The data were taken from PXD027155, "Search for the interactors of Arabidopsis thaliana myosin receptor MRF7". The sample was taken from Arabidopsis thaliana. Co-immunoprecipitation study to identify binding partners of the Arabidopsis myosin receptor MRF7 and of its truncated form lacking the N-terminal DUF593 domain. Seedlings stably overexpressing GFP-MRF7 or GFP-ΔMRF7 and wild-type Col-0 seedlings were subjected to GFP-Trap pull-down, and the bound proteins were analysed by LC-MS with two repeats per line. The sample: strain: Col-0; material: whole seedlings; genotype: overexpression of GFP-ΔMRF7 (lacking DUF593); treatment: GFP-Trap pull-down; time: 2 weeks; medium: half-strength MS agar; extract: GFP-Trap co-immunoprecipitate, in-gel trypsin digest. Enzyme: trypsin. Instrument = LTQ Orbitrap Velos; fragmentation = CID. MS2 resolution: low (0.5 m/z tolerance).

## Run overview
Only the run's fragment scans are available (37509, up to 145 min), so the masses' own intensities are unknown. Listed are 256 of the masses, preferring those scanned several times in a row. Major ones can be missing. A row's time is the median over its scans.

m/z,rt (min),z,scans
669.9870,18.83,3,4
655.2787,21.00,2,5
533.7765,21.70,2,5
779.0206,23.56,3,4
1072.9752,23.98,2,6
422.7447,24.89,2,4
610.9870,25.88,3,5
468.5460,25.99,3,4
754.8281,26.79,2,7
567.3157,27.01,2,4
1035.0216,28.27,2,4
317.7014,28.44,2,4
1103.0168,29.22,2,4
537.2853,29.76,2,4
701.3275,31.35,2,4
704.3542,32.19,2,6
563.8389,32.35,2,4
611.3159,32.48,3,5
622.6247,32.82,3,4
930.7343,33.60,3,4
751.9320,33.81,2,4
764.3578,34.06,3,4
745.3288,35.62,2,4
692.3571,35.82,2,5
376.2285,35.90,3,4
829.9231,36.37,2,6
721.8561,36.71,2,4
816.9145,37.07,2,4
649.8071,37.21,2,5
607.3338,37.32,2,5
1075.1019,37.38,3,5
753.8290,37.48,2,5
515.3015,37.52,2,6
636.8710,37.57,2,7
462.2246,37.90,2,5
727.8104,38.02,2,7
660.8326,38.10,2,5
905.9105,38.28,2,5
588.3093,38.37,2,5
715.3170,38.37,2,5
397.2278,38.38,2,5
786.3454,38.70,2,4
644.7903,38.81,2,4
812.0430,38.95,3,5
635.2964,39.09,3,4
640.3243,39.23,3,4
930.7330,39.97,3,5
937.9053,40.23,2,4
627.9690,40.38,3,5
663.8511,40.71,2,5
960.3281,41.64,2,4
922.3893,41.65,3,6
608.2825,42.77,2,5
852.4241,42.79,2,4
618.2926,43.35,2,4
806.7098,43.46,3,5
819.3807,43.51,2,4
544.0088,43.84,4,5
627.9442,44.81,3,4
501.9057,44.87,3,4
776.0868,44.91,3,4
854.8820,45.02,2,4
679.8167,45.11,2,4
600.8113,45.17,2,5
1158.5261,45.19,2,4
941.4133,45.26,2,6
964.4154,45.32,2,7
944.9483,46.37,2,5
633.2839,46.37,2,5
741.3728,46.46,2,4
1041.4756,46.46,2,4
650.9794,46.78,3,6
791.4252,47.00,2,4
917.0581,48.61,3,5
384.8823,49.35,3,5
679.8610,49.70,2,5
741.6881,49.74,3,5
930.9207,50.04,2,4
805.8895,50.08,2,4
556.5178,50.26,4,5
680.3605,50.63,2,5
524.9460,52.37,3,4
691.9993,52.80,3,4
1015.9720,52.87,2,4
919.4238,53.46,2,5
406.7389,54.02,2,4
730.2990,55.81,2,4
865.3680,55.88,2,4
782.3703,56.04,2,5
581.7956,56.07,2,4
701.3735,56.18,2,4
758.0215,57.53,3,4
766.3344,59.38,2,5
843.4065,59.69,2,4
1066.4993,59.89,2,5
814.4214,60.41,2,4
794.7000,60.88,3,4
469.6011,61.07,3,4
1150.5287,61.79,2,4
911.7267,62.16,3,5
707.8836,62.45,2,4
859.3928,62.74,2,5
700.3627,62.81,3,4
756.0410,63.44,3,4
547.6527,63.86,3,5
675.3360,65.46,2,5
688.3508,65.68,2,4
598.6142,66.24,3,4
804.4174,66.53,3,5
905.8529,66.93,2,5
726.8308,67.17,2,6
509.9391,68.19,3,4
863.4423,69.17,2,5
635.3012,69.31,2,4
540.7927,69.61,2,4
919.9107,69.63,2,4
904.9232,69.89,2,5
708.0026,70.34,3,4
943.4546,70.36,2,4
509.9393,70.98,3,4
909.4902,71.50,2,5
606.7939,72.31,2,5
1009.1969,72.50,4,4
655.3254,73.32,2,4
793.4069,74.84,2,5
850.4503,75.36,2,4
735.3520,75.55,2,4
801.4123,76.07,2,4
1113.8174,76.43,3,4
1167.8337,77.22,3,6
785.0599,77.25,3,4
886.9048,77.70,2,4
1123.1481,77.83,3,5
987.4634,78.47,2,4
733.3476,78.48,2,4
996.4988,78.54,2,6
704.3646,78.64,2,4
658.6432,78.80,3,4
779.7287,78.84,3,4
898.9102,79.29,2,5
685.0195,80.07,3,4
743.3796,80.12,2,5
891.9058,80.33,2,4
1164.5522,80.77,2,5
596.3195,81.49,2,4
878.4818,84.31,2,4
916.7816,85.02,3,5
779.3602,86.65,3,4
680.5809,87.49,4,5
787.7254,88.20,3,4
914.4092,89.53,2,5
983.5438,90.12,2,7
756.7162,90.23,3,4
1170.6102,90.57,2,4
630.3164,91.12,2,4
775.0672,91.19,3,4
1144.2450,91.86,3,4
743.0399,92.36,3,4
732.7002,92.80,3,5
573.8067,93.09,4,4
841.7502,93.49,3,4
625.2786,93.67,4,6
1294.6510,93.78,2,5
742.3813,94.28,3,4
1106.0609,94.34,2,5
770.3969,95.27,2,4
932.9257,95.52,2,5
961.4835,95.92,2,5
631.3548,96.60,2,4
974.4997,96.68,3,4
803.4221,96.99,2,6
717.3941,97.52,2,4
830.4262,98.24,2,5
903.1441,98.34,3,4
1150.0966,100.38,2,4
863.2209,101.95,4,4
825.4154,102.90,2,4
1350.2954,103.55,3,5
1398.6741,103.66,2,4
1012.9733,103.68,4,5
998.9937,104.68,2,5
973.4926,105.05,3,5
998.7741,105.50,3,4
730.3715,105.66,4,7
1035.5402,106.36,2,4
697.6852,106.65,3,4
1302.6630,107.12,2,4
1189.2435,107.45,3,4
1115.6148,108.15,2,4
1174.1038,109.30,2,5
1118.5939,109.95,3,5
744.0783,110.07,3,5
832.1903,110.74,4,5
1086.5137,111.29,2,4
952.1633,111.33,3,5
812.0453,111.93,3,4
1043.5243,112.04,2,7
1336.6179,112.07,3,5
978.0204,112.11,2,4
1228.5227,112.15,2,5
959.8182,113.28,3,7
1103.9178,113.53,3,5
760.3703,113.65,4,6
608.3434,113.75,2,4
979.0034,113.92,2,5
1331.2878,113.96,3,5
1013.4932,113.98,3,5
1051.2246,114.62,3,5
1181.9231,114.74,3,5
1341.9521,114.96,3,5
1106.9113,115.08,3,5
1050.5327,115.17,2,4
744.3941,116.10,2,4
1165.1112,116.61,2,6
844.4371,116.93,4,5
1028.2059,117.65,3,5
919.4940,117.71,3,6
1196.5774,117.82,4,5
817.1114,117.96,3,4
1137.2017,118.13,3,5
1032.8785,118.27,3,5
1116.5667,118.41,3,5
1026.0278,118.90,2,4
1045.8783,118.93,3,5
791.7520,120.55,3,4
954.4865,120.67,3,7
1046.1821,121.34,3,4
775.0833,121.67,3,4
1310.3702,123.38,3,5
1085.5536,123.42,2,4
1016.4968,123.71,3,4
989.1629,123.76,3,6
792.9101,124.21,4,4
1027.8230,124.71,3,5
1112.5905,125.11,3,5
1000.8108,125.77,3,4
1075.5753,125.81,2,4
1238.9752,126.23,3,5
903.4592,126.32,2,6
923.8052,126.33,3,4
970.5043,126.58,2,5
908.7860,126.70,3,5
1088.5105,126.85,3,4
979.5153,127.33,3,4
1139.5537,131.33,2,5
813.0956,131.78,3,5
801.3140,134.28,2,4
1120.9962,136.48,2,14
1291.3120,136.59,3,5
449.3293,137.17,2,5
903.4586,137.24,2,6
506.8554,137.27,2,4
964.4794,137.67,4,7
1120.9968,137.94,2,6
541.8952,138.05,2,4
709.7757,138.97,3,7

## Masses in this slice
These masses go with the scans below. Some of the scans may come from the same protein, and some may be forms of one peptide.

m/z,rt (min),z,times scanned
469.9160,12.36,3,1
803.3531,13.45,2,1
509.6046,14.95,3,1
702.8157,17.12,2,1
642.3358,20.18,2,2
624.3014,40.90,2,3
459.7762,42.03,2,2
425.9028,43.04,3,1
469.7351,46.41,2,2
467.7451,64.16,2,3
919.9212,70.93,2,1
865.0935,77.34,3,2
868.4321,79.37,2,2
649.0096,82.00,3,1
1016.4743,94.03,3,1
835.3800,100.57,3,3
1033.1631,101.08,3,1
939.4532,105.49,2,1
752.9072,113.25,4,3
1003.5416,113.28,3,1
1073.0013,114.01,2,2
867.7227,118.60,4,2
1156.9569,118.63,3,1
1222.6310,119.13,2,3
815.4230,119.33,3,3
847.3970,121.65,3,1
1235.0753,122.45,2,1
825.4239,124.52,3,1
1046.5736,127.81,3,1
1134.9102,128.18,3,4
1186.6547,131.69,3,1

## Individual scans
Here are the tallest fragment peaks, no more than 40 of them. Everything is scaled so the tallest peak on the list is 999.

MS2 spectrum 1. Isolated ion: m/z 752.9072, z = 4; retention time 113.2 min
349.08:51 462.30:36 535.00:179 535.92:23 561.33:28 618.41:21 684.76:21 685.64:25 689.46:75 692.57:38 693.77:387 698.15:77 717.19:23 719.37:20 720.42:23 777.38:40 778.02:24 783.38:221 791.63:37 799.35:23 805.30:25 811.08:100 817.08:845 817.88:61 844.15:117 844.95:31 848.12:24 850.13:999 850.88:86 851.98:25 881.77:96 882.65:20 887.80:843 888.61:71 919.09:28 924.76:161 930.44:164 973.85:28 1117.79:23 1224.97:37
Putative peptide: GYQIVTNGTENHLVLWDLRPLGLTGNK
Match probability: 0.90
Matched peaks: 850.13 is y23^3+; 817.08 is y22^3+; 887.80 is y24^3+; 783.38 is y21^3+; 535.00 is y10^2+; 930.44 is y25^3+; 844.15 is y23-H2O^3+ or y23-NH3^3+; 881.77 is y24-H2O^3+; 349.08 is b3; 692.57 is y18^3+; 1224.97 is y22^2+; 791.63 is y14^2+; 462.30 is b4; 561.33 is b5; 973.85 is y17^2+; 848.12 is y15^2+; 799.35 is y8

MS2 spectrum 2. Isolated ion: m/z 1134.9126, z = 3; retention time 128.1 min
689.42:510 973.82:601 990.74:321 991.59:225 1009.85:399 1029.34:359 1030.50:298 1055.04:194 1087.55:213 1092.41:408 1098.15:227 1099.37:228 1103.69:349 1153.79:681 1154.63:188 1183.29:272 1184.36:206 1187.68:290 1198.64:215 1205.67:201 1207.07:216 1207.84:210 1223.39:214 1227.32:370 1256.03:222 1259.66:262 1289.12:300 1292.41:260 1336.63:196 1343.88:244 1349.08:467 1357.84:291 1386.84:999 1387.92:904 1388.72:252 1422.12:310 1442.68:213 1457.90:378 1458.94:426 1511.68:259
Putative peptide: GILVSC[+57.0215]SAGNAGPSSSSLSNVAPWITTVGAGTLDR
Match probability: 0.90
Matched peaks: 1386.84 is y13; 1387.92 is y13 iso1; 973.82 is b21^2+; 689.42 is y7; 1457.90 is y14; 1103.69 is y11; 990.74 is y10; 1422.12 is b30^2+; 1357.84 is b28^2+; 1343.88 is y28^2+; 991.59 is y10 iso1; 1207.07 is b25^2+; 1087.55 is b12

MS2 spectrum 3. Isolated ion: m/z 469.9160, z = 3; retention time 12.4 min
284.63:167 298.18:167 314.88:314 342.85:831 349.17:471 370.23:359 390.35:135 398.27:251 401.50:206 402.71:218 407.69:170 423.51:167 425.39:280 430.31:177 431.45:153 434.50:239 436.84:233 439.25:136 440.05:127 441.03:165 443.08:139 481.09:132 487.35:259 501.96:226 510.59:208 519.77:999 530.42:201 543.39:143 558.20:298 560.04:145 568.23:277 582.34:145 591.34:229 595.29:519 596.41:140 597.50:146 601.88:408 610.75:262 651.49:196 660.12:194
Putative peptide: KIQPTSSAM[+15.9949]VSSR
Match probability: 0.90
Matched peaks: 519.77 is y10^2+; 595.29 is y5; 349.17 is y3; 370.23 is b3; 568.23 is b5; 530.42 is b10^2+; 596.41 is y5 iso1

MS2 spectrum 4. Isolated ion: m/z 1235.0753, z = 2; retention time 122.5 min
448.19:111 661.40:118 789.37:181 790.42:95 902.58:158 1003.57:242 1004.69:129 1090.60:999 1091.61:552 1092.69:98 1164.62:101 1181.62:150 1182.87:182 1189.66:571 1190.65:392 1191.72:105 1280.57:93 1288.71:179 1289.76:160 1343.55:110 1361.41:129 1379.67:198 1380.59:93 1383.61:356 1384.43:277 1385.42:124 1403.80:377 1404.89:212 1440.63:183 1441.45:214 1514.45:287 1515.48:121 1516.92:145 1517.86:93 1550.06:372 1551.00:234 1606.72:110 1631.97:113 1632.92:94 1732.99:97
Putative peptide: SGESSDSSTDLDVVSTIQNVWDK
Match probability: 0.99
Matched peaks: 1090.60 is y9; 1189.66 is y10; 1091.61 is y9 iso1; 1190.65 is y10 iso1; 1403.80 is y12; 1003.57 is y8; 1404.89 is y12 iso1; 1379.67 is b14; 789.37 is y6; 1288.71 is y11; 1289.76 is y11 iso1; 902.58 is y7; 1181.62 is b12; 1516.92 is y13; 1004.69 is y8 iso1; 661.40 is y5; 1631.97 is y14; 448.19 is b5 or y3; 1732.99 is y15; 790.42 is y6 iso1; 1632.92 is y14 iso1; 1517.86 is y13 iso1; 1280.57 is b13; 1380.59 is b14 iso1

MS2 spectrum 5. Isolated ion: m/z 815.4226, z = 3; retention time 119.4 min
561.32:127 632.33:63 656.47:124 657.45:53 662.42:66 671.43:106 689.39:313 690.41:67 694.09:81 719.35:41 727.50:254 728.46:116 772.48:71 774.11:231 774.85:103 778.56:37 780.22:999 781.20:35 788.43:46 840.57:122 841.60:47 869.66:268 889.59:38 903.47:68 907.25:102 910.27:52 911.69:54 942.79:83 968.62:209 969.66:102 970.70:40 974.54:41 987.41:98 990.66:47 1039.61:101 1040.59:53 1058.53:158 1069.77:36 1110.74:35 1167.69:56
Against scan 2, this peptide measures about 958.47 Da lighter. The peaks in common include scan 2's y7 and y10. Moved by the same mass, divided by the ion's charge: that scan's b30^2+ to 942.79 (b20^2+ here).
Putative peptide: AGPSSSSLSNVAPWITTVGAGTLDR
Match probability: 0.90
Matched peaks: 689.39 is y7; 869.66 is b18-H2O^2+; 1058.53 is b12; 561.32 is y5; 671.43 is b14^2+ or y7-H2O; 907.25 is b19^2+; 987.41 is b11; 942.79 is b20^2+; 694.09 is y13^2+; 690.41 is y7 iso1; 662.42 is b14-H2O^2+; 632.33 is y6; 990.66 is y10; 788.43 is y8; 889.59 is y9; 778.56 is b16^2+

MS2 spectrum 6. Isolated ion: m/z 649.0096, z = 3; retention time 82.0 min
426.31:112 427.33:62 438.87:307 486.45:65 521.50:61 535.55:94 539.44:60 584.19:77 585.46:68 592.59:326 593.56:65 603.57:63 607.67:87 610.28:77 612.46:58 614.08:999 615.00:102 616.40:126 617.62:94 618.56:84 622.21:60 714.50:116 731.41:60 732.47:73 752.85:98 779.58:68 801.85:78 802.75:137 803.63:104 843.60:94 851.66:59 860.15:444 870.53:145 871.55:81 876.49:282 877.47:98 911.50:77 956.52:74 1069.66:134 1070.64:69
Putative peptide: LLDVTREELPDTM[+15.9949]AAVR
Match probability: 0.90
Matched peaks: 860.15 is y15^2+; 438.87 is y8^2+; 876.49 is y8; 802.75 is y14^2+; 1069.66 is b9; 752.85 is y13^2+; 877.47 is y8 iso1; 535.55 is b9^2+ or y14^3+; 956.52 is b8; 1070.64 is b9 iso1

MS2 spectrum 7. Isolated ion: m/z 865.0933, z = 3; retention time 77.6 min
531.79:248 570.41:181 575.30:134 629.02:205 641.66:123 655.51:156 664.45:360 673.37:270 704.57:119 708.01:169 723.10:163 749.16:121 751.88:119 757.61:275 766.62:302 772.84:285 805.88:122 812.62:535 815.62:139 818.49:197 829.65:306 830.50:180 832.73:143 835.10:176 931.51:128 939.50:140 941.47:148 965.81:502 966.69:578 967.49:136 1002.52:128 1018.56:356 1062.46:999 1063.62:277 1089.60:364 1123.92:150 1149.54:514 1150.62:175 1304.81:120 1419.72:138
Putative peptide: not identified

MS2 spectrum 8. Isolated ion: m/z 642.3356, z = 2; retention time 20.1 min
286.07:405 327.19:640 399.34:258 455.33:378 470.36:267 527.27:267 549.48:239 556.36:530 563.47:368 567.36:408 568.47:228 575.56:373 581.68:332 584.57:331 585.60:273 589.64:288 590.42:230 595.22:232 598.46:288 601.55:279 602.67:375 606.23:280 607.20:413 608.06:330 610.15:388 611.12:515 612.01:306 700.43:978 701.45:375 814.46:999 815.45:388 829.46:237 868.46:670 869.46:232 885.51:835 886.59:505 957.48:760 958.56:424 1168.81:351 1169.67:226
Putative peptide: GEVIANGSTKPNP
Match probability: 0.99
Matched peaks: 814.46 is y8; 700.43 is y7; 885.51 is y9; 957.48 is b10; 327.19 is y3; 556.36 is y5; 886.59 is y9 iso1; 958.56 is b10 iso1; 567.36 is b6-NH3; 286.07 is b3; 815.45 is y8 iso1; 455.33 is y4; 701.45 is y7 iso1; 470.36 is b5; 399.34 is b4; 549.48 is y11^2+; 829.46 is b9

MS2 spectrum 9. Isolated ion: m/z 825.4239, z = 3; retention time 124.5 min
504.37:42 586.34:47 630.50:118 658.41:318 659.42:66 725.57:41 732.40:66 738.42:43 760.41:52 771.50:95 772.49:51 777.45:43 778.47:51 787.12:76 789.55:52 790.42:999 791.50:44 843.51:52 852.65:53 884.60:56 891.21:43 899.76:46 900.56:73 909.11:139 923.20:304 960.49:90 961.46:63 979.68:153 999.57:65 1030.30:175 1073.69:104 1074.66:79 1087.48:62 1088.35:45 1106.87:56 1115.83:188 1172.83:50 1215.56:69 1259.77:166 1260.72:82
Putative peptide: DEGNTLFSTHIPYDLLPESVVK
Match probability: 0.99
Matched peaks: 658.41 is y6; 923.20 is y16^2+; 1115.83 is y20^2+; 1030.30 is y18^2+; 1259.77 is y11; 979.68 is y17^2+; 909.11 is b16^2+; 630.50 is y11^2+; 771.50 is y7; 1260.72 is y11 iso1; 1215.56 is b11; 659.42 is y6 iso1; 999.57 is y9; 884.60 is y8; 852.65 is b15^2+; 843.51 is b15-H2O^2+; 760.41 is b7-NH3; 772.49 is y7 iso1; 777.45 is b7

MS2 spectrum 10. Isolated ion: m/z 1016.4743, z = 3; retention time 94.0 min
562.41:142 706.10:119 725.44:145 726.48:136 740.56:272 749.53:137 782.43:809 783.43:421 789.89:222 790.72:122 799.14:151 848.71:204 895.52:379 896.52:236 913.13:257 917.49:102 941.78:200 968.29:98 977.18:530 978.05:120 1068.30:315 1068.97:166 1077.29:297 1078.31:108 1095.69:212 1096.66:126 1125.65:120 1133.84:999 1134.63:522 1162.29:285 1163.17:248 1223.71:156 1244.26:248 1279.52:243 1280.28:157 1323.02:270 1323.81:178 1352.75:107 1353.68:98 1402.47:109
Putative peptide: DDDGHGTHTSSTAAGSVVEGASLLGYASGTAR
Match probability: 0.90
Matched peaks: 1133.84 is b24^2+; 782.43 is y8; 977.18 is b21^2+; 783.43 is y8 iso1; 895.52 is y9; 1068.30 is b23-H2O^2+; 1077.29 is b23^2+; 1162.29 is b25^2+; 740.56 is b16-H2O^2+; 1323.02 is b28^2+ or y28^2+; 913.13 is b19^2+; 1279.52 is b27^2+; 896.52 is y9 iso1; 789.89 is b17-H2O^2+; 1095.69 is y11; 848.71 is b18^2+; 941.78 is b20^2+; 1223.71 is y13; 799.14 is b17^2+; 725.44 is y7; 562.41 is y6; 749.53 is b16^2+; 1096.66 is y11 iso1; 706.10 is b15^2+; 1352.75 is y14

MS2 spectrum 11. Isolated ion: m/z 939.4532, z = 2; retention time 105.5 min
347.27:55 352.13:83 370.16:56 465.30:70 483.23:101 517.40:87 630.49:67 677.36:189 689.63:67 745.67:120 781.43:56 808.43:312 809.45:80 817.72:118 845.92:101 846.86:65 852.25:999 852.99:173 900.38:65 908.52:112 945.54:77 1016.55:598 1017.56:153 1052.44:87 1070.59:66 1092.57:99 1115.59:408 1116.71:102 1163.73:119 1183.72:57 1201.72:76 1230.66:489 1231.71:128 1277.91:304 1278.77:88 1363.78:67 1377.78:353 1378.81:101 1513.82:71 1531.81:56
Putative peptide: ENGSLFDVAHMC[+57.0215]GLSLK
Match probability: 0.99
Matched peaks: 1016.55 is y9; 1230.66 is y11; 1115.59 is y10; 1377.78 is y12; 808.43 is y7; 677.36 is y6; 1017.56 is y9 iso1; 1231.71 is y11 iso1; 1116.71 is y10 iso1; 483.23 is b5-H2O; 1378.81 is y12 iso1; 517.40 is y5; 1052.44 is b10-H2O; 809.45 is y7 iso1; 945.54 is y8; 1201.72 is b11; 1513.82 is b14-H2O; 689.63 is y12^2+; 630.49 is b6-H2O; 1070.59 is b10; 1183.72 is b11-H2O; 370.16 is b4-H2O; 1531.81 is b14; 347.27 is y3

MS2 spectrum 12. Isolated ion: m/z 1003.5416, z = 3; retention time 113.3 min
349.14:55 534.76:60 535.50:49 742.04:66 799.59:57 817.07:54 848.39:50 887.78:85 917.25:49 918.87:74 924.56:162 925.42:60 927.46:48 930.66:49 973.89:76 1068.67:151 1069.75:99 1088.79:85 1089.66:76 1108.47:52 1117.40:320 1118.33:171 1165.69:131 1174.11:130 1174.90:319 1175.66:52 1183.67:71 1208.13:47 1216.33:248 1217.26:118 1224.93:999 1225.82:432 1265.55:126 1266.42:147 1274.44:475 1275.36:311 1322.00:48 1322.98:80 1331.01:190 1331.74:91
The same neutral mass as scan 1, in a different charge state and at about the same time. Shared peaks include scan 1's b3, y8, y10^2+, y15^2+, y17^2+, y22^2+, y22^3+ and y24^3+.
Putative peptide: GYQIVTNGTENHLVLWDLRPLGLTGNK
Match probability: 0.90
Matched peaks: 1224.93 is y22^2+; 1274.44 is y23^2+; 1117.40 is y20^2+; 1331.01 is y24^2+; 924.56 is y25-H2O^3+ or y25-NH3^3+; 1068.67 is y10; 1165.69 is y11-H2O or y21-NH3^2+; 1174.11 is y21^2+; 1265.55 is y23-H2O^2+ or y23-NH3^2+; 1069.75 is y10 iso1; 1088.79 is y19^2+; 887.78 is y24^3+; 973.89 is y17^2+; 1183.67 is y11; 742.04 is y13^2+; 534.76 is y10^2+; 799.59 is y8; 349.14 is b3; 817.07 is y22^3+; 848.39 is y15^2+

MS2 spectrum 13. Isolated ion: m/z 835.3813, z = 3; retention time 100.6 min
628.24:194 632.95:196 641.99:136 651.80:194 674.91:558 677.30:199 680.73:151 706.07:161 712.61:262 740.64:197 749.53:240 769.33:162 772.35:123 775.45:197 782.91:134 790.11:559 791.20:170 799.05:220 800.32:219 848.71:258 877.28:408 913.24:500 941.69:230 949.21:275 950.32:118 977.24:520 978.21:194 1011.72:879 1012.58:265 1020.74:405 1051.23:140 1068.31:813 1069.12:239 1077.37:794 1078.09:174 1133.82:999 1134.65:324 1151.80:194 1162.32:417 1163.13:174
Against scan 10, this peptide measures about 543.28 Da lighter. Shared peaks include that scan's b17^2+, b18^2+, b19^2+, b20^2+, b21^2+, b23^2+, b24^2+ and b25^2+.
Putative peptide: DDDGHGTHTSSTAAGSVVEGASLLGY
Match probability: 0.99
Matched peaks: 1133.82 is b24^2+; 1077.37 is b23^2+; 977.24 is b21^2+; 913.24 is b19^2+; 1162.32 is b25^2+; 1020.74 is b22^2+; 848.71 is b18^2+; 749.53 is b16^2+; 941.69 is b20^2+; 799.05 is b17^2+; 677.30 is b14^2+; 632.95 is b13-H2O^2+; 651.80 is b21^3+; 706.07 is b15^2+; 641.99 is b13^2+

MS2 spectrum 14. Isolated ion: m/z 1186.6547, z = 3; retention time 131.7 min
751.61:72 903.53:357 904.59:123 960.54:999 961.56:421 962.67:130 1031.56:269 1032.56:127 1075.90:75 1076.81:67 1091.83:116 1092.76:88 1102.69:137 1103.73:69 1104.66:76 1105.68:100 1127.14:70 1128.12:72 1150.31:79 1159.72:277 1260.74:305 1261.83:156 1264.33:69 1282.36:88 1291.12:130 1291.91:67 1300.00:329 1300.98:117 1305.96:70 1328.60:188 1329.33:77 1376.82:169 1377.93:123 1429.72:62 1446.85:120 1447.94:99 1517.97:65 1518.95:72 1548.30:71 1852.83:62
Putative peptide: SITPNILKPDLIAPGVNILAAWTGAAGPTGLASDSR
Match probability: 0.90
Matched peaks: 960.54 is y10; 961.56 is y10 iso1; 903.53 is y9; 1300.00 is b26^2+; 1260.74 is y14; 1159.72 is y13; 1031.56 is y11; 1328.60 is b27^2+; 1376.82 is b13 or b28^2+; 1261.83 is y14 iso1; 1102.69 is y12; 1291.12 is b26-H2O^2+ or b26-NH3^2+; 1032.56 is y11 iso1; 904.59 is y9 iso1; 1446.85 is y15; 1091.83 is y23^2+; 1447.94 is y15 iso1; 1518.95 is y16 iso1; 1548.30 is b32^2+; 1127.14 is y24^2+; 1305.96 is b12; 1103.73 is y12 iso1; 1264.33 is b25^2+; 1517.97 is y16; 1429.72 is y15-NH3

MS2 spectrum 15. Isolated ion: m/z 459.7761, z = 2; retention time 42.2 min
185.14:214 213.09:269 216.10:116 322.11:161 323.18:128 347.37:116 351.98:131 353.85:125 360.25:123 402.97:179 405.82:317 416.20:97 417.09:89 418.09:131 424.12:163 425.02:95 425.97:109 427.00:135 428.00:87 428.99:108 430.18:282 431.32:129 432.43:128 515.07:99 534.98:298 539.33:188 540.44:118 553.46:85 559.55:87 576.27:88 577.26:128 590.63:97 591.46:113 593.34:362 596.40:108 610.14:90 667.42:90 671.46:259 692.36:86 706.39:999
Putative peptide: VIIYSPAR
Match probability: 0.98
Matched peaks: 706.39 is y6; 593.34 is y5; 430.18 is y4; 213.09 is b2; 185.14 is a2; 353.85 is y6^2+; 576.27 is b5 or y5-NH3

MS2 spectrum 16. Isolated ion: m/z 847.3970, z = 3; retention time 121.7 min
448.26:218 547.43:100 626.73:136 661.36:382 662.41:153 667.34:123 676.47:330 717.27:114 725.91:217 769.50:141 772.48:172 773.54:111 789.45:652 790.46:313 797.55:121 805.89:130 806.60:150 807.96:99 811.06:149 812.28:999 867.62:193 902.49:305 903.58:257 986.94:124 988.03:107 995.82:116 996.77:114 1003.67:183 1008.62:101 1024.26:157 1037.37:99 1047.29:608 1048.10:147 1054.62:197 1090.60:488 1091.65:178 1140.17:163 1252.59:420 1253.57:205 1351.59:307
Relative to scan 4, this peptide measures about 71.03 Da heavier. Shared peaks include that scan's y5, y6, y7, y8 and y9. Shifted by that mass: that scan's b12 to 1252.59 (b13 here), b13 to 1351.59 (b14 here).
Putative peptide: ASGESSDSSTDLDVVSTIQNVWDK
Match probability: 0.99
Matched peaks: 789.45 is y6; 1047.29 is b21^2+; 1090.60 is y9; 1252.59 is b13; 661.36 is y5; 676.47 is b14^2+; 790.46 is y6 iso1; 1351.59 is b14; 902.49 is y7; 448.26 is y3; 725.91 is b15^2+; 1253.57 is b13 iso1; 1003.67 is y8; 1091.65 is y9 iso1; 772.48 is y6-NH3; 1140.17 is b22^2+; 1024.26 is b11; 662.41 is y5 iso1; 811.06 is b17-H2O^2+; 769.50 is b16^2+; 626.73 is b13^2+; 667.34 is b14-H2O^2+; 773.54 is y6-NH3 iso1; 547.43 is y4

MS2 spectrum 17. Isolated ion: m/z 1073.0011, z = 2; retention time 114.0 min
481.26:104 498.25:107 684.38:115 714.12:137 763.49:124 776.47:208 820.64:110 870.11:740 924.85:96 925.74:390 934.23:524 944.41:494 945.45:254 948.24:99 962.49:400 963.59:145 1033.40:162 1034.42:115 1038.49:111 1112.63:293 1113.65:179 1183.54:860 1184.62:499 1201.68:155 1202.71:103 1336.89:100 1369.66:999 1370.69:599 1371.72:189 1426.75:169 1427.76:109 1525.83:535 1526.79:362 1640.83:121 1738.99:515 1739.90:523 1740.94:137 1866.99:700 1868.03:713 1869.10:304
Putative peptide: ALEAFHC[+57.0215]DPAAWGVNVQPY
Match probability: 0.99
Matched peaks: 1369.66 is b12; 1183.54 is b11; 870.11 is b16^2+; 1868.03 is b17 iso1; 1866.99 is b17; 1370.69 is b12 iso1; 1525.83 is b14; 934.23 is b17^2+; 1739.90 is b16 iso1; 1738.99 is b16; 1184.62 is b11 iso1; 944.41 is b8; 962.49 is y8; 1526.79 is b14 iso1; 1112.63 is b10; 945.45 is b8 iso1; 776.47 is y7; 1113.65 is b10 iso1; 1426.75 is b13; 1033.40 is y9; 1201.68 is y11; 963.59 is y8 iso1; 714.12 is b13^2+; 763.49 is b14^2+; 1034.42 is y9 iso1; 820.64 is b15^2+; 1427.76 is b13 iso1; 1202.71 is y11 iso1

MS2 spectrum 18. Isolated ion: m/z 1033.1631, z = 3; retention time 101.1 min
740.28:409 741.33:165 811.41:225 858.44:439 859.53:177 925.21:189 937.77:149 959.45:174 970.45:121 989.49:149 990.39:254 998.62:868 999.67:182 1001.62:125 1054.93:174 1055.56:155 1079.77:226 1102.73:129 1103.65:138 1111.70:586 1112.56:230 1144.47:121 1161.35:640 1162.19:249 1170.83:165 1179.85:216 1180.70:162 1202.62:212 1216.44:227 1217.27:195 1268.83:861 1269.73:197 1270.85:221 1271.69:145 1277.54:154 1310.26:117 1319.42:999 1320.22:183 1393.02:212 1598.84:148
Putative peptide: GAANFTSQVIIM[+15.9949]NHPGQIGNGYAPVLDC[+57.0215]H
Match probability: 0.85
Next best: anything else, probability 0.15
Matched peaks: 1319.42 is y24^2+; 998.62 is y18^2+; 1268.83 is y23^2+; 1161.35 is y21^2+; 1111.70 is y20^2+; 858.44 is b9-H2O; 740.28 is y6; 811.41 is y7; 1179.85 is b23^2+; 1202.62 is y11; 1393.02 is y25^2+; 925.21 is y17^2+; 859.53 is b9-H2O iso1; 1054.93 is y19^2+; 741.33 is y6 iso1; 1170.83 is b23-H2O^2+; 1277.54 is b25^2+; 989.49 is b10; 1102.73 is b11 or y20-H2O^2+; 1144.47 is b22^2+; 1310.26 is y24-H2O^2+

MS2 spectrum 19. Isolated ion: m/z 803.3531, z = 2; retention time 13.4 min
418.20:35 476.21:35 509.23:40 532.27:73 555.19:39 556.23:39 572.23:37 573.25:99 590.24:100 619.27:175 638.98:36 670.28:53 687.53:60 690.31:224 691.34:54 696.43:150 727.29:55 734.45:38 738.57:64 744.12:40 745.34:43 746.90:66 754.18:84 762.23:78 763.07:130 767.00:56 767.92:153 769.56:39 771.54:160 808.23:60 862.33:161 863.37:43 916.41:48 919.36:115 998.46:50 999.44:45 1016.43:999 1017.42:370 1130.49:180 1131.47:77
Putative peptide: LTNM[+15.9949]NPGGDASNQDR
Match probability: 0.99
Matched peaks: 1016.43 is y10; 1017.42 is y10 iso1; 690.31 is y6; 1130.49 is y11; 619.27 is y5; 862.33 is y8; 696.43 is y13^2+; 919.36 is y9; 590.24 is b5; 573.25 is b5-NH3; 1131.47 is y11 iso1; 532.27 is y4; 746.90 is y14^2+; 727.29 is b7-NH3; 691.34 is y6 iso1; 670.28 is b6-NH3; 998.46 is y10-H2O; 916.41 is b9; 863.37 is y8 iso1; 572.23 is b5-H2O; 418.20 is y3; 476.21 is b4

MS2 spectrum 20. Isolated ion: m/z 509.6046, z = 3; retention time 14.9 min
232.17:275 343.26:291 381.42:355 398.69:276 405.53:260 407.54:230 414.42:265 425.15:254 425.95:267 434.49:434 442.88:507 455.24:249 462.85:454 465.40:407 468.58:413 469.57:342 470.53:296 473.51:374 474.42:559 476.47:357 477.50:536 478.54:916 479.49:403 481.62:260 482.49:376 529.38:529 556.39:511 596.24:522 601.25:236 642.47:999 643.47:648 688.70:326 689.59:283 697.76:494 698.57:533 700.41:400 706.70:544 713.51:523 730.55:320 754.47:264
Compared with scan 8, this peptide measures about 243.14 Da heavier. Recurring here: scan 8's y4, y5 and y7. Shifted by that mass: that scan's b3 to 529.38 (b5 here), b5 to 713.51 (b7 here).
Putative peptide: SRGEVIANGSTKPNP
Match probability: 0.99
Matched peaks: 642.47 is b6 or y13^2+; 643.47 is y6; 706.70 is b14^2+; 529.38 is b5; 713.51 is b7; 556.39 is y5; 442.88 is b9^2+; 700.41 is y7; 414.42 is b8^2+; 405.53 is b8-H2O^2+; 455.24 is y4; 601.25 is b12^2+

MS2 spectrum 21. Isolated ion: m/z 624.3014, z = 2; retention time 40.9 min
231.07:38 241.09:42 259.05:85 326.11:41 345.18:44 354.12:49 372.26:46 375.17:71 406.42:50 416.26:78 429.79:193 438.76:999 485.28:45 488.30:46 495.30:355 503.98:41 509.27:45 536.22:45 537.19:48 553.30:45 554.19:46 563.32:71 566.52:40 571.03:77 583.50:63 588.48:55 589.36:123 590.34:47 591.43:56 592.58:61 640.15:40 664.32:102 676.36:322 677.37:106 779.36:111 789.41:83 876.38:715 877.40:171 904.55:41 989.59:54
Against scan 6, this peptide measures about 697.42 Da lighter. The peaks in common include that scan's y8 and y8^2+. Shifted by that mass: scan 6's b8 to 259.05 (b2 here), b9 to 372.26 (b3 here).
Putative peptide: EELPDTM[+15.9949]AAVR
Match probability: 0.99
Matched peaks: 438.76 is y8^2+; 876.38 is y8; 495.30 is y9^2+; 429.79 is y8-H2O^2+; 877.40 is y8 iso1; 779.36 is y7; 664.32 is y6; 259.05 is b2; 416.26 is y4; 563.32 is y5; 989.59 is y9; 354.12 is b3-H2O; 372.26 is b3; 345.18 is y3; 241.09 is b2-H2O; 231.07 is a2

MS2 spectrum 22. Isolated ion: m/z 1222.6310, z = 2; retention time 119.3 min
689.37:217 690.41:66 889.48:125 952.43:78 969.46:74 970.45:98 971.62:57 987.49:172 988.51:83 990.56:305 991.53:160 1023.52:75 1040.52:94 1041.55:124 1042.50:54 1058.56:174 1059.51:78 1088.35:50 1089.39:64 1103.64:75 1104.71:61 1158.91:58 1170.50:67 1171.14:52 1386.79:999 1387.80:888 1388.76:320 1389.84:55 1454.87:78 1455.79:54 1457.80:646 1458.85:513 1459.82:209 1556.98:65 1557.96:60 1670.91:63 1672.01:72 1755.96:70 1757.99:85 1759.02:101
Same neutral mass as scan 5, in a different charge state and at about the same time. The peaks in common include that scan's b11, b12, y7, y9 and y10.
Putative peptide: AGPSSSSLSNVAPWITTVGAGTLDR
Match probability: 0.90
Matched peaks: 1386.79 is y13; 1387.80 is y13 iso1; 1457.80 is y14; 1458.85 is y14 iso1; 990.56 is y10; 689.37 is y7; 1058.56 is b12; 987.49 is b11; 991.53 is y10 iso1; 889.48 is y9; 1041.55 is b12-NH3; 1759.02 is y17 iso1; 970.45 is b11-NH3; 1040.52 is b12-H2O; 1757.99 is y17; 988.51 is b11 iso1; 1454.87 is b15; 1059.51 is b12 iso1; 1103.64 is y11; 1023.52 is y20^2+; 969.46 is b11-H2O; 1672.01 is y16 iso1; 1755.96 is b18; 690.41 is y7 iso1; 1556.98 is y15; 1670.91 is y16; 1104.71 is y11 iso1; 1557.96 is y15 iso1; 1158.91 is y23^2+; 971.62 is b11-NH3 iso1; 1042.50 is b12-NH3 iso1; 1455.79 is b15 iso1

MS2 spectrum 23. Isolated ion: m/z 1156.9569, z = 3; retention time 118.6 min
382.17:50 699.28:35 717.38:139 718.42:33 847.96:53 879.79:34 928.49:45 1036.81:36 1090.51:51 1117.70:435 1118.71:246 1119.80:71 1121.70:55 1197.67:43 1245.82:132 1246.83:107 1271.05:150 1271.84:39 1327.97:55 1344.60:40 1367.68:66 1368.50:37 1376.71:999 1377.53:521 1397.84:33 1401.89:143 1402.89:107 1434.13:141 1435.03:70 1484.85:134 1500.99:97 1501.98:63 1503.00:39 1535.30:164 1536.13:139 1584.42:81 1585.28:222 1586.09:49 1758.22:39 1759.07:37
Putative peptide: unidentified

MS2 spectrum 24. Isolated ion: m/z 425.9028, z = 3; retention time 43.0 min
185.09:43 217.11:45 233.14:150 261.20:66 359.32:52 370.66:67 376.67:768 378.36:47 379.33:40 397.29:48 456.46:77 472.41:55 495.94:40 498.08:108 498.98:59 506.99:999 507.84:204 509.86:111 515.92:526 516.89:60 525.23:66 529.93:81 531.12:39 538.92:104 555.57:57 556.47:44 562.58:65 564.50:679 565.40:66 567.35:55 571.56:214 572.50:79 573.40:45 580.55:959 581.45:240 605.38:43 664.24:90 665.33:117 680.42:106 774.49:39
Putative peptide: no confident match

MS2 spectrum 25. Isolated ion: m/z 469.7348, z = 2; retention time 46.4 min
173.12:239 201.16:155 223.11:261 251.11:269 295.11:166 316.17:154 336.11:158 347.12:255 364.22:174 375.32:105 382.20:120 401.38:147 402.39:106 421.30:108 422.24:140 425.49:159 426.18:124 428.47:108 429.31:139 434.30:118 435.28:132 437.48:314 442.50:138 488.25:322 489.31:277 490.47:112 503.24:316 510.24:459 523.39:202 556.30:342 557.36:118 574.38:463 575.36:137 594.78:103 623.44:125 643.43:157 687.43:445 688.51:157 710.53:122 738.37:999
Putative peptide: SIDLYGDR
Match probability: 0.99
Matched peaks: 738.37 is y6; 574.38 is b5-H2O; 510.24 is y4; 347.12 is y3; 173.12 is a2; 201.16 is b2; 316.17 is b3; 429.31 is b4; 575.36 is b5-H2O iso1; 623.44 is y5

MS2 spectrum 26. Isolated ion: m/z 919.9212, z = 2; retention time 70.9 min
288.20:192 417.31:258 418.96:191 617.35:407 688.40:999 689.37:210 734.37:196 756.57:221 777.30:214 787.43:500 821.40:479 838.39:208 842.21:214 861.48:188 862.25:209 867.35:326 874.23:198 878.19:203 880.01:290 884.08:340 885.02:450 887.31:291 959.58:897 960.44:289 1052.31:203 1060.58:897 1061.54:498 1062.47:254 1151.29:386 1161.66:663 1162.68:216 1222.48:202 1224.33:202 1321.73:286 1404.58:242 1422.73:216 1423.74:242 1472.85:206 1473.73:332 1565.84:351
Putative peptide: VC[+71.0371]DEC[+57.0215]TTGDVATVELR
Match probability: 0.75
Next best: anything else, probability 0.25
Matched peaks: 688.40 is y6; 959.58 is y9; 1060.58 is y10; 1161.66 is y11; 787.43 is y7; 1061.54 is y10 iso1; 617.35 is y5; 1565.84 is y14; 960.44 is y9 iso1; 1321.73 is y12; 417.31 is y3; 1404.58 is b13-H2O; 1162.68 is y11 iso1; 1422.73 is b13; 689.37 is y6 iso1; 862.25 is b7-H2O; 1052.31 is b9; 1222.48 is b11; 288.20 is y2; 861.48 is y15-H2O^2+

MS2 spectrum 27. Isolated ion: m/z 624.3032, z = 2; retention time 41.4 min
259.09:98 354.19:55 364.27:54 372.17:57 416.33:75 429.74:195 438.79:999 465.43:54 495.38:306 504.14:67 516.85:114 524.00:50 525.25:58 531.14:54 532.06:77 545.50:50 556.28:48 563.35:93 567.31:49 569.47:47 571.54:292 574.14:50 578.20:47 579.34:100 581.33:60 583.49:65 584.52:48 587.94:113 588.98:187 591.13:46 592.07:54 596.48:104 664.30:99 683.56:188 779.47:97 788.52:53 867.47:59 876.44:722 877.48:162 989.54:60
The same precursor as scan 21. The peaks in common include that scan's y4, y5, y6, y7, y8, y8^2+, y9 and y9^2+.
Putative peptide: EELPDTM[+15.9949]AAVR
Match probability: 0.99
Matched peaks: 438.79 is y8^2+; 876.44 is y8; 495.38 is y9^2+; 429.74 is y8-H2O^2+; 877.48 is y8 iso1; 664.30 is y6; 259.09 is b2; 779.47 is y7; 563.35 is y5; 416.33 is y4; 989.54 is y9; 372.17 is b3; 354.19 is b3-H2O; 556.28 is a5

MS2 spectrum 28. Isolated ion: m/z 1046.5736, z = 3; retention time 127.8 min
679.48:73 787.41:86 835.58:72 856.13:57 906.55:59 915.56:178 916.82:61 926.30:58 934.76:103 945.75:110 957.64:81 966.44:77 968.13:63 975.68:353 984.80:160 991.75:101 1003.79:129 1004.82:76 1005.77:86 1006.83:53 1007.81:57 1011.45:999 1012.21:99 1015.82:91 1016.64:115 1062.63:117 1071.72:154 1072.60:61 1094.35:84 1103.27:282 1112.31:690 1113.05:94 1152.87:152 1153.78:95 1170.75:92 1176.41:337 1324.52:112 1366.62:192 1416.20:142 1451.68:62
Putative peptide: HYVTTDPNPTASISILGTVVGVKPSPVVAAF
Match probability: 0.90
Matched peaks: 1112.31 is b22^2+; 975.68 is b19-H2O^2+; 1176.41 is b23^2+; 1103.27 is b22-H2O^2+; 1366.62 is b27^2+; 915.56 is y9; 984.80 is b19^2+; 1071.72 is y11; 1416.20 is b28^2+; 1062.63 is b21^2+; 991.75 is b30^3+; 1170.75 is y12; 787.41 is y8; 968.13 is b29^3+; 1451.68 is b29^2+; 1072.60 is y11 iso1; 856.13 is b16^2+

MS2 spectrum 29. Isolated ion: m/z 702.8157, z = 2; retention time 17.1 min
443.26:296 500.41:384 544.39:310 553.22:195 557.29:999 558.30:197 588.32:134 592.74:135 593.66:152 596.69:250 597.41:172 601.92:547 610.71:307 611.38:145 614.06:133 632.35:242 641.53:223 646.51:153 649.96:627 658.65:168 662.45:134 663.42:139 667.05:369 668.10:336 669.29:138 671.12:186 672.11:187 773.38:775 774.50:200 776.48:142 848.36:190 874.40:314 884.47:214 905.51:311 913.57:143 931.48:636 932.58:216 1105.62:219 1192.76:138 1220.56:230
Putative peptide: AIDC[+71.0371]GTSEGGPNGR
Match probability: 0.90
Matched peaks: 557.29 is y6; 773.38 is y8; 931.48 is y10; 500.41 is y5; 874.40 is y9; 905.51 is b9; 610.71 is y12^2+; 443.26 is y4; 632.35 is b6; 1220.56 is y12; 1105.62 is y11; 932.58 is y10 iso1; 774.50 is y8 iso1; 558.30 is y6 iso1; 553.22 is y11^2+; 848.36 is b8

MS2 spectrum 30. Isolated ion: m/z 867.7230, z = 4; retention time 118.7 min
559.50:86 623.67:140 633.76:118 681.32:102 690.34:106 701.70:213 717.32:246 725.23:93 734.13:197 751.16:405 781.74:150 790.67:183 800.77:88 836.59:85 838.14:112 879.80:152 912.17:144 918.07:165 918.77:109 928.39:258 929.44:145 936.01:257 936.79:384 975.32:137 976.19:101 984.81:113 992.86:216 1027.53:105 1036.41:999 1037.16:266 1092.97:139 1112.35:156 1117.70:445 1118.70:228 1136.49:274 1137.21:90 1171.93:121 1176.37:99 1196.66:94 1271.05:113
Relative to scan 28, the neutral mass is about 330.16 Da heavier. Shared peaks include scan 28's b19^2+, b22^2+ and b23^2+. Shifted by that mass: that scan's y8 to 1117.70 (y11 here).
Putative peptide: HYVTTDPNPTASISILGTVVGVKPSPVVAAFSSR
Match probability: 0.90
Matched peaks: 1036.41 is y21^2+; 1117.70 is y11; 751.16 is y15^2+; 1136.49 is y23^2+; 928.39 is b8; 936.01 is y19^2+; 717.32 is b6; 1118.70 is y11 iso1; 992.86 is y20^2+; 918.07 is y28^3+; 1112.35 is b22^2+; 879.80 is y18^2+ or y27-H2O^3+; 781.74 is y24^3+; 929.44 is b8 iso1; 1171.93 is y24^2+; 984.81 is b19^2+; 1271.05 is y26^2+; 1176.37 is b23^2+; 559.50 is y11^2+; 836.59 is y8

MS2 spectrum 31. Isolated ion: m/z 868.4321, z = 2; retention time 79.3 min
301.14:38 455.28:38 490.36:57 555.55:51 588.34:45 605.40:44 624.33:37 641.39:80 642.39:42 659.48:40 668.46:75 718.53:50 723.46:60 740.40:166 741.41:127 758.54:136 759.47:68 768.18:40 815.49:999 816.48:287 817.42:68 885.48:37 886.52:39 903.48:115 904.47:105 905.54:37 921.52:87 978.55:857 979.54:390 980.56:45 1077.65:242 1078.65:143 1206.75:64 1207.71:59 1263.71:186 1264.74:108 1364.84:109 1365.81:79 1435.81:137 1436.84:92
Putative peptide: NSVATGEVYPLDSEVR
Match probability: 0.99
Matched peaks: 815.49 is y7; 978.55 is y8; 979.54 is y8 iso1; 816.48 is y7 iso1; 1077.65 is y9; 1263.71 is y11; 740.40 is b8-H2O; 1078.65 is y9 iso1; 1435.81 is y13; 758.54 is b8; 903.48 is b9-H2O; 1364.84 is y12; 1264.74 is y11 iso1; 1436.84 is y13 iso1; 921.52 is b9; 641.39 is b7-H2O; 1365.81 is y12 iso1; 759.47 is b8 iso1; 1206.75 is y10; 1207.71 is y10 iso1; 490.36 is y4; 588.34 is y5-NH3; 605.40 is y5; 659.48 is b7; 768.18 is y14^2+; 301.14 is b3; 455.28 is b5-H2O

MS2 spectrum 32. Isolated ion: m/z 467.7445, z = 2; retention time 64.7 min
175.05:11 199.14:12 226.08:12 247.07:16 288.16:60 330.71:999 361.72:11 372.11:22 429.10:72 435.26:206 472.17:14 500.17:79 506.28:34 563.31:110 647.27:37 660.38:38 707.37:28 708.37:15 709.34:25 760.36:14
Putative peptide: QVNSAM[+15.9949]LR
Match probability: 0.99
Matched peaks: 435.26 is y3; 500.17 is b5; 429.10 is b4; 288.16 is y2; 647.27 is b6; 506.28 is y4; 707.37 is y6; 708.37 is y6 iso1; 760.36 is b7

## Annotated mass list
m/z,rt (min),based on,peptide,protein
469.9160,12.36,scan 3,KIQPTSSAM[+15.9949]VSSR,At4g31480 (or a close relative)
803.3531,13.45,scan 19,LTNM[+15.9949]NPGGDASNQDR,Transmembrane protein (Q8GW90)
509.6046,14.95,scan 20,SRGEVIANGSTKPNP,DPE2
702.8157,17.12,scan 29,AIDC[+71.0371]GTSEGGPNGR,SAL1
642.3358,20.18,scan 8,GEVIANGSTKPNP,DPE2
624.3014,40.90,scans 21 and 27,EELPDTM[+15.9949]AAVR,Transmembrane protein (Q8GW90)
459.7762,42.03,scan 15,VIIYSPAR,FRO1
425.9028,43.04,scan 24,unlabelled,-
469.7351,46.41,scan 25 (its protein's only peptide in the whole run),SIDLYGDR,At4g29120 (rests on one peptide)
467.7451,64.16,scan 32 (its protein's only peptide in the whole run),QVNSAM[+15.9949]LR,EREL1 (rests on one peptide)
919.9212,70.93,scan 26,VC[+71.0371]DEC[+57.0215]TTGDVATVELR (uncertain),"SSU1, if the peptide is right"
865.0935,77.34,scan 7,unlabelled,-
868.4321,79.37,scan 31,NSVATGEVYPLDSEVR,SSU1
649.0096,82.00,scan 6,LLDVTREELPDTM[+15.9949]AAVR,Transmembrane protein (Q8GW90)
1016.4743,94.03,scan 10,DDDGHGTHTSSTAAGSVVEGASLLGYASGTAR,SBT1.7
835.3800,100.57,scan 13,DDDGHGTHTSSTAAGSVVEGASLLGY,SBT1.7
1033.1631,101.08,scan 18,GAANFTSQVIIM[+15.9949]NHPGQIGNGYAPVLDC[+57.0215]H,A1
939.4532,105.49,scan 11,ENGSLFDVAHMC[+57.0215]GLSLK,GDCST
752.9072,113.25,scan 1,GYQIVTNGTENHLVLWDLRPLGLTGNK,SHM4
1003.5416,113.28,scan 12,GYQIVTNGTENHLVLWDLRPLGLTGNK,SHM4
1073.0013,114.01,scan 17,ALEAFHC[+57.0215]DPAAWGVNVQPY,SHM4
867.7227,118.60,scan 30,HYVTTDPNPTASISILGTVVGVKPSPVVAAFSSR,SBT1.7
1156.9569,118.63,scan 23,unlabelled,-
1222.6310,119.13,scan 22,AGPSSSSLSNVAPWITTVGAGTLDR,SBT1.7
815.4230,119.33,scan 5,AGPSSSSLSNVAPWITTVGAGTLDR,SBT1.7
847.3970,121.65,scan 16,ASGESSDSSTDLDVVSTIQNVWDK,CURT1C
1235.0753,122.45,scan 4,SGESSDSSTDLDVVSTIQNVWDK,CURT1C
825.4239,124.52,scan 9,DEGNTLFSTHIPYDLLPESVVK,SOT17
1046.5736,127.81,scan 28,HYVTTDPNPTASISILGTVVGVKPSPVVAAF,SBT1.7
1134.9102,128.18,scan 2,GILVSC[+57.0215]SAGNAGPSSSSLSNVAPWITTVGAGTLDR,SBT1.7
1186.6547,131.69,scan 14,SITPNILKPDLIAPGVNILAAWTGAAGPTGLASDSR,SBT1.7

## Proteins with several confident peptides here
- Scans 1, 12 and 17: 2 peptides of Serine hydroxymethyltransferase 4 (SHM4, O23254). These scans cover residues 86-104 and 333-359 of its 471 residues.
- Scans 2, 5, 10, 13, 14, 22, 28 and 30: 7 peptides of Subtilisin-like protease SBT1.7 (SBT1.7, O65351). These scans cover residues 208-239, 305-339, 459-492 and 496-531 of its 757 residues.
- Scans 4 and 16: 2 peptides of Protein CURVATURE THYLAKOID 1C, chloroplastic (CURT1C, Q9M812). These scans cover residues 56-79 of its 156 residues.
- Scans 6, 19, 21 and 27: 3 peptides of Transmembrane protein (At5g09995, Q8GW90). These scans cover residues 134-150 and 191-205 of its 205 residues.
- Scans 8 and 20: 2 peptides of 4-alpha-glucanotransferase DPE2 (DPE2, Q8RXD9). These scans cover residues 941-955 of its 955 residues.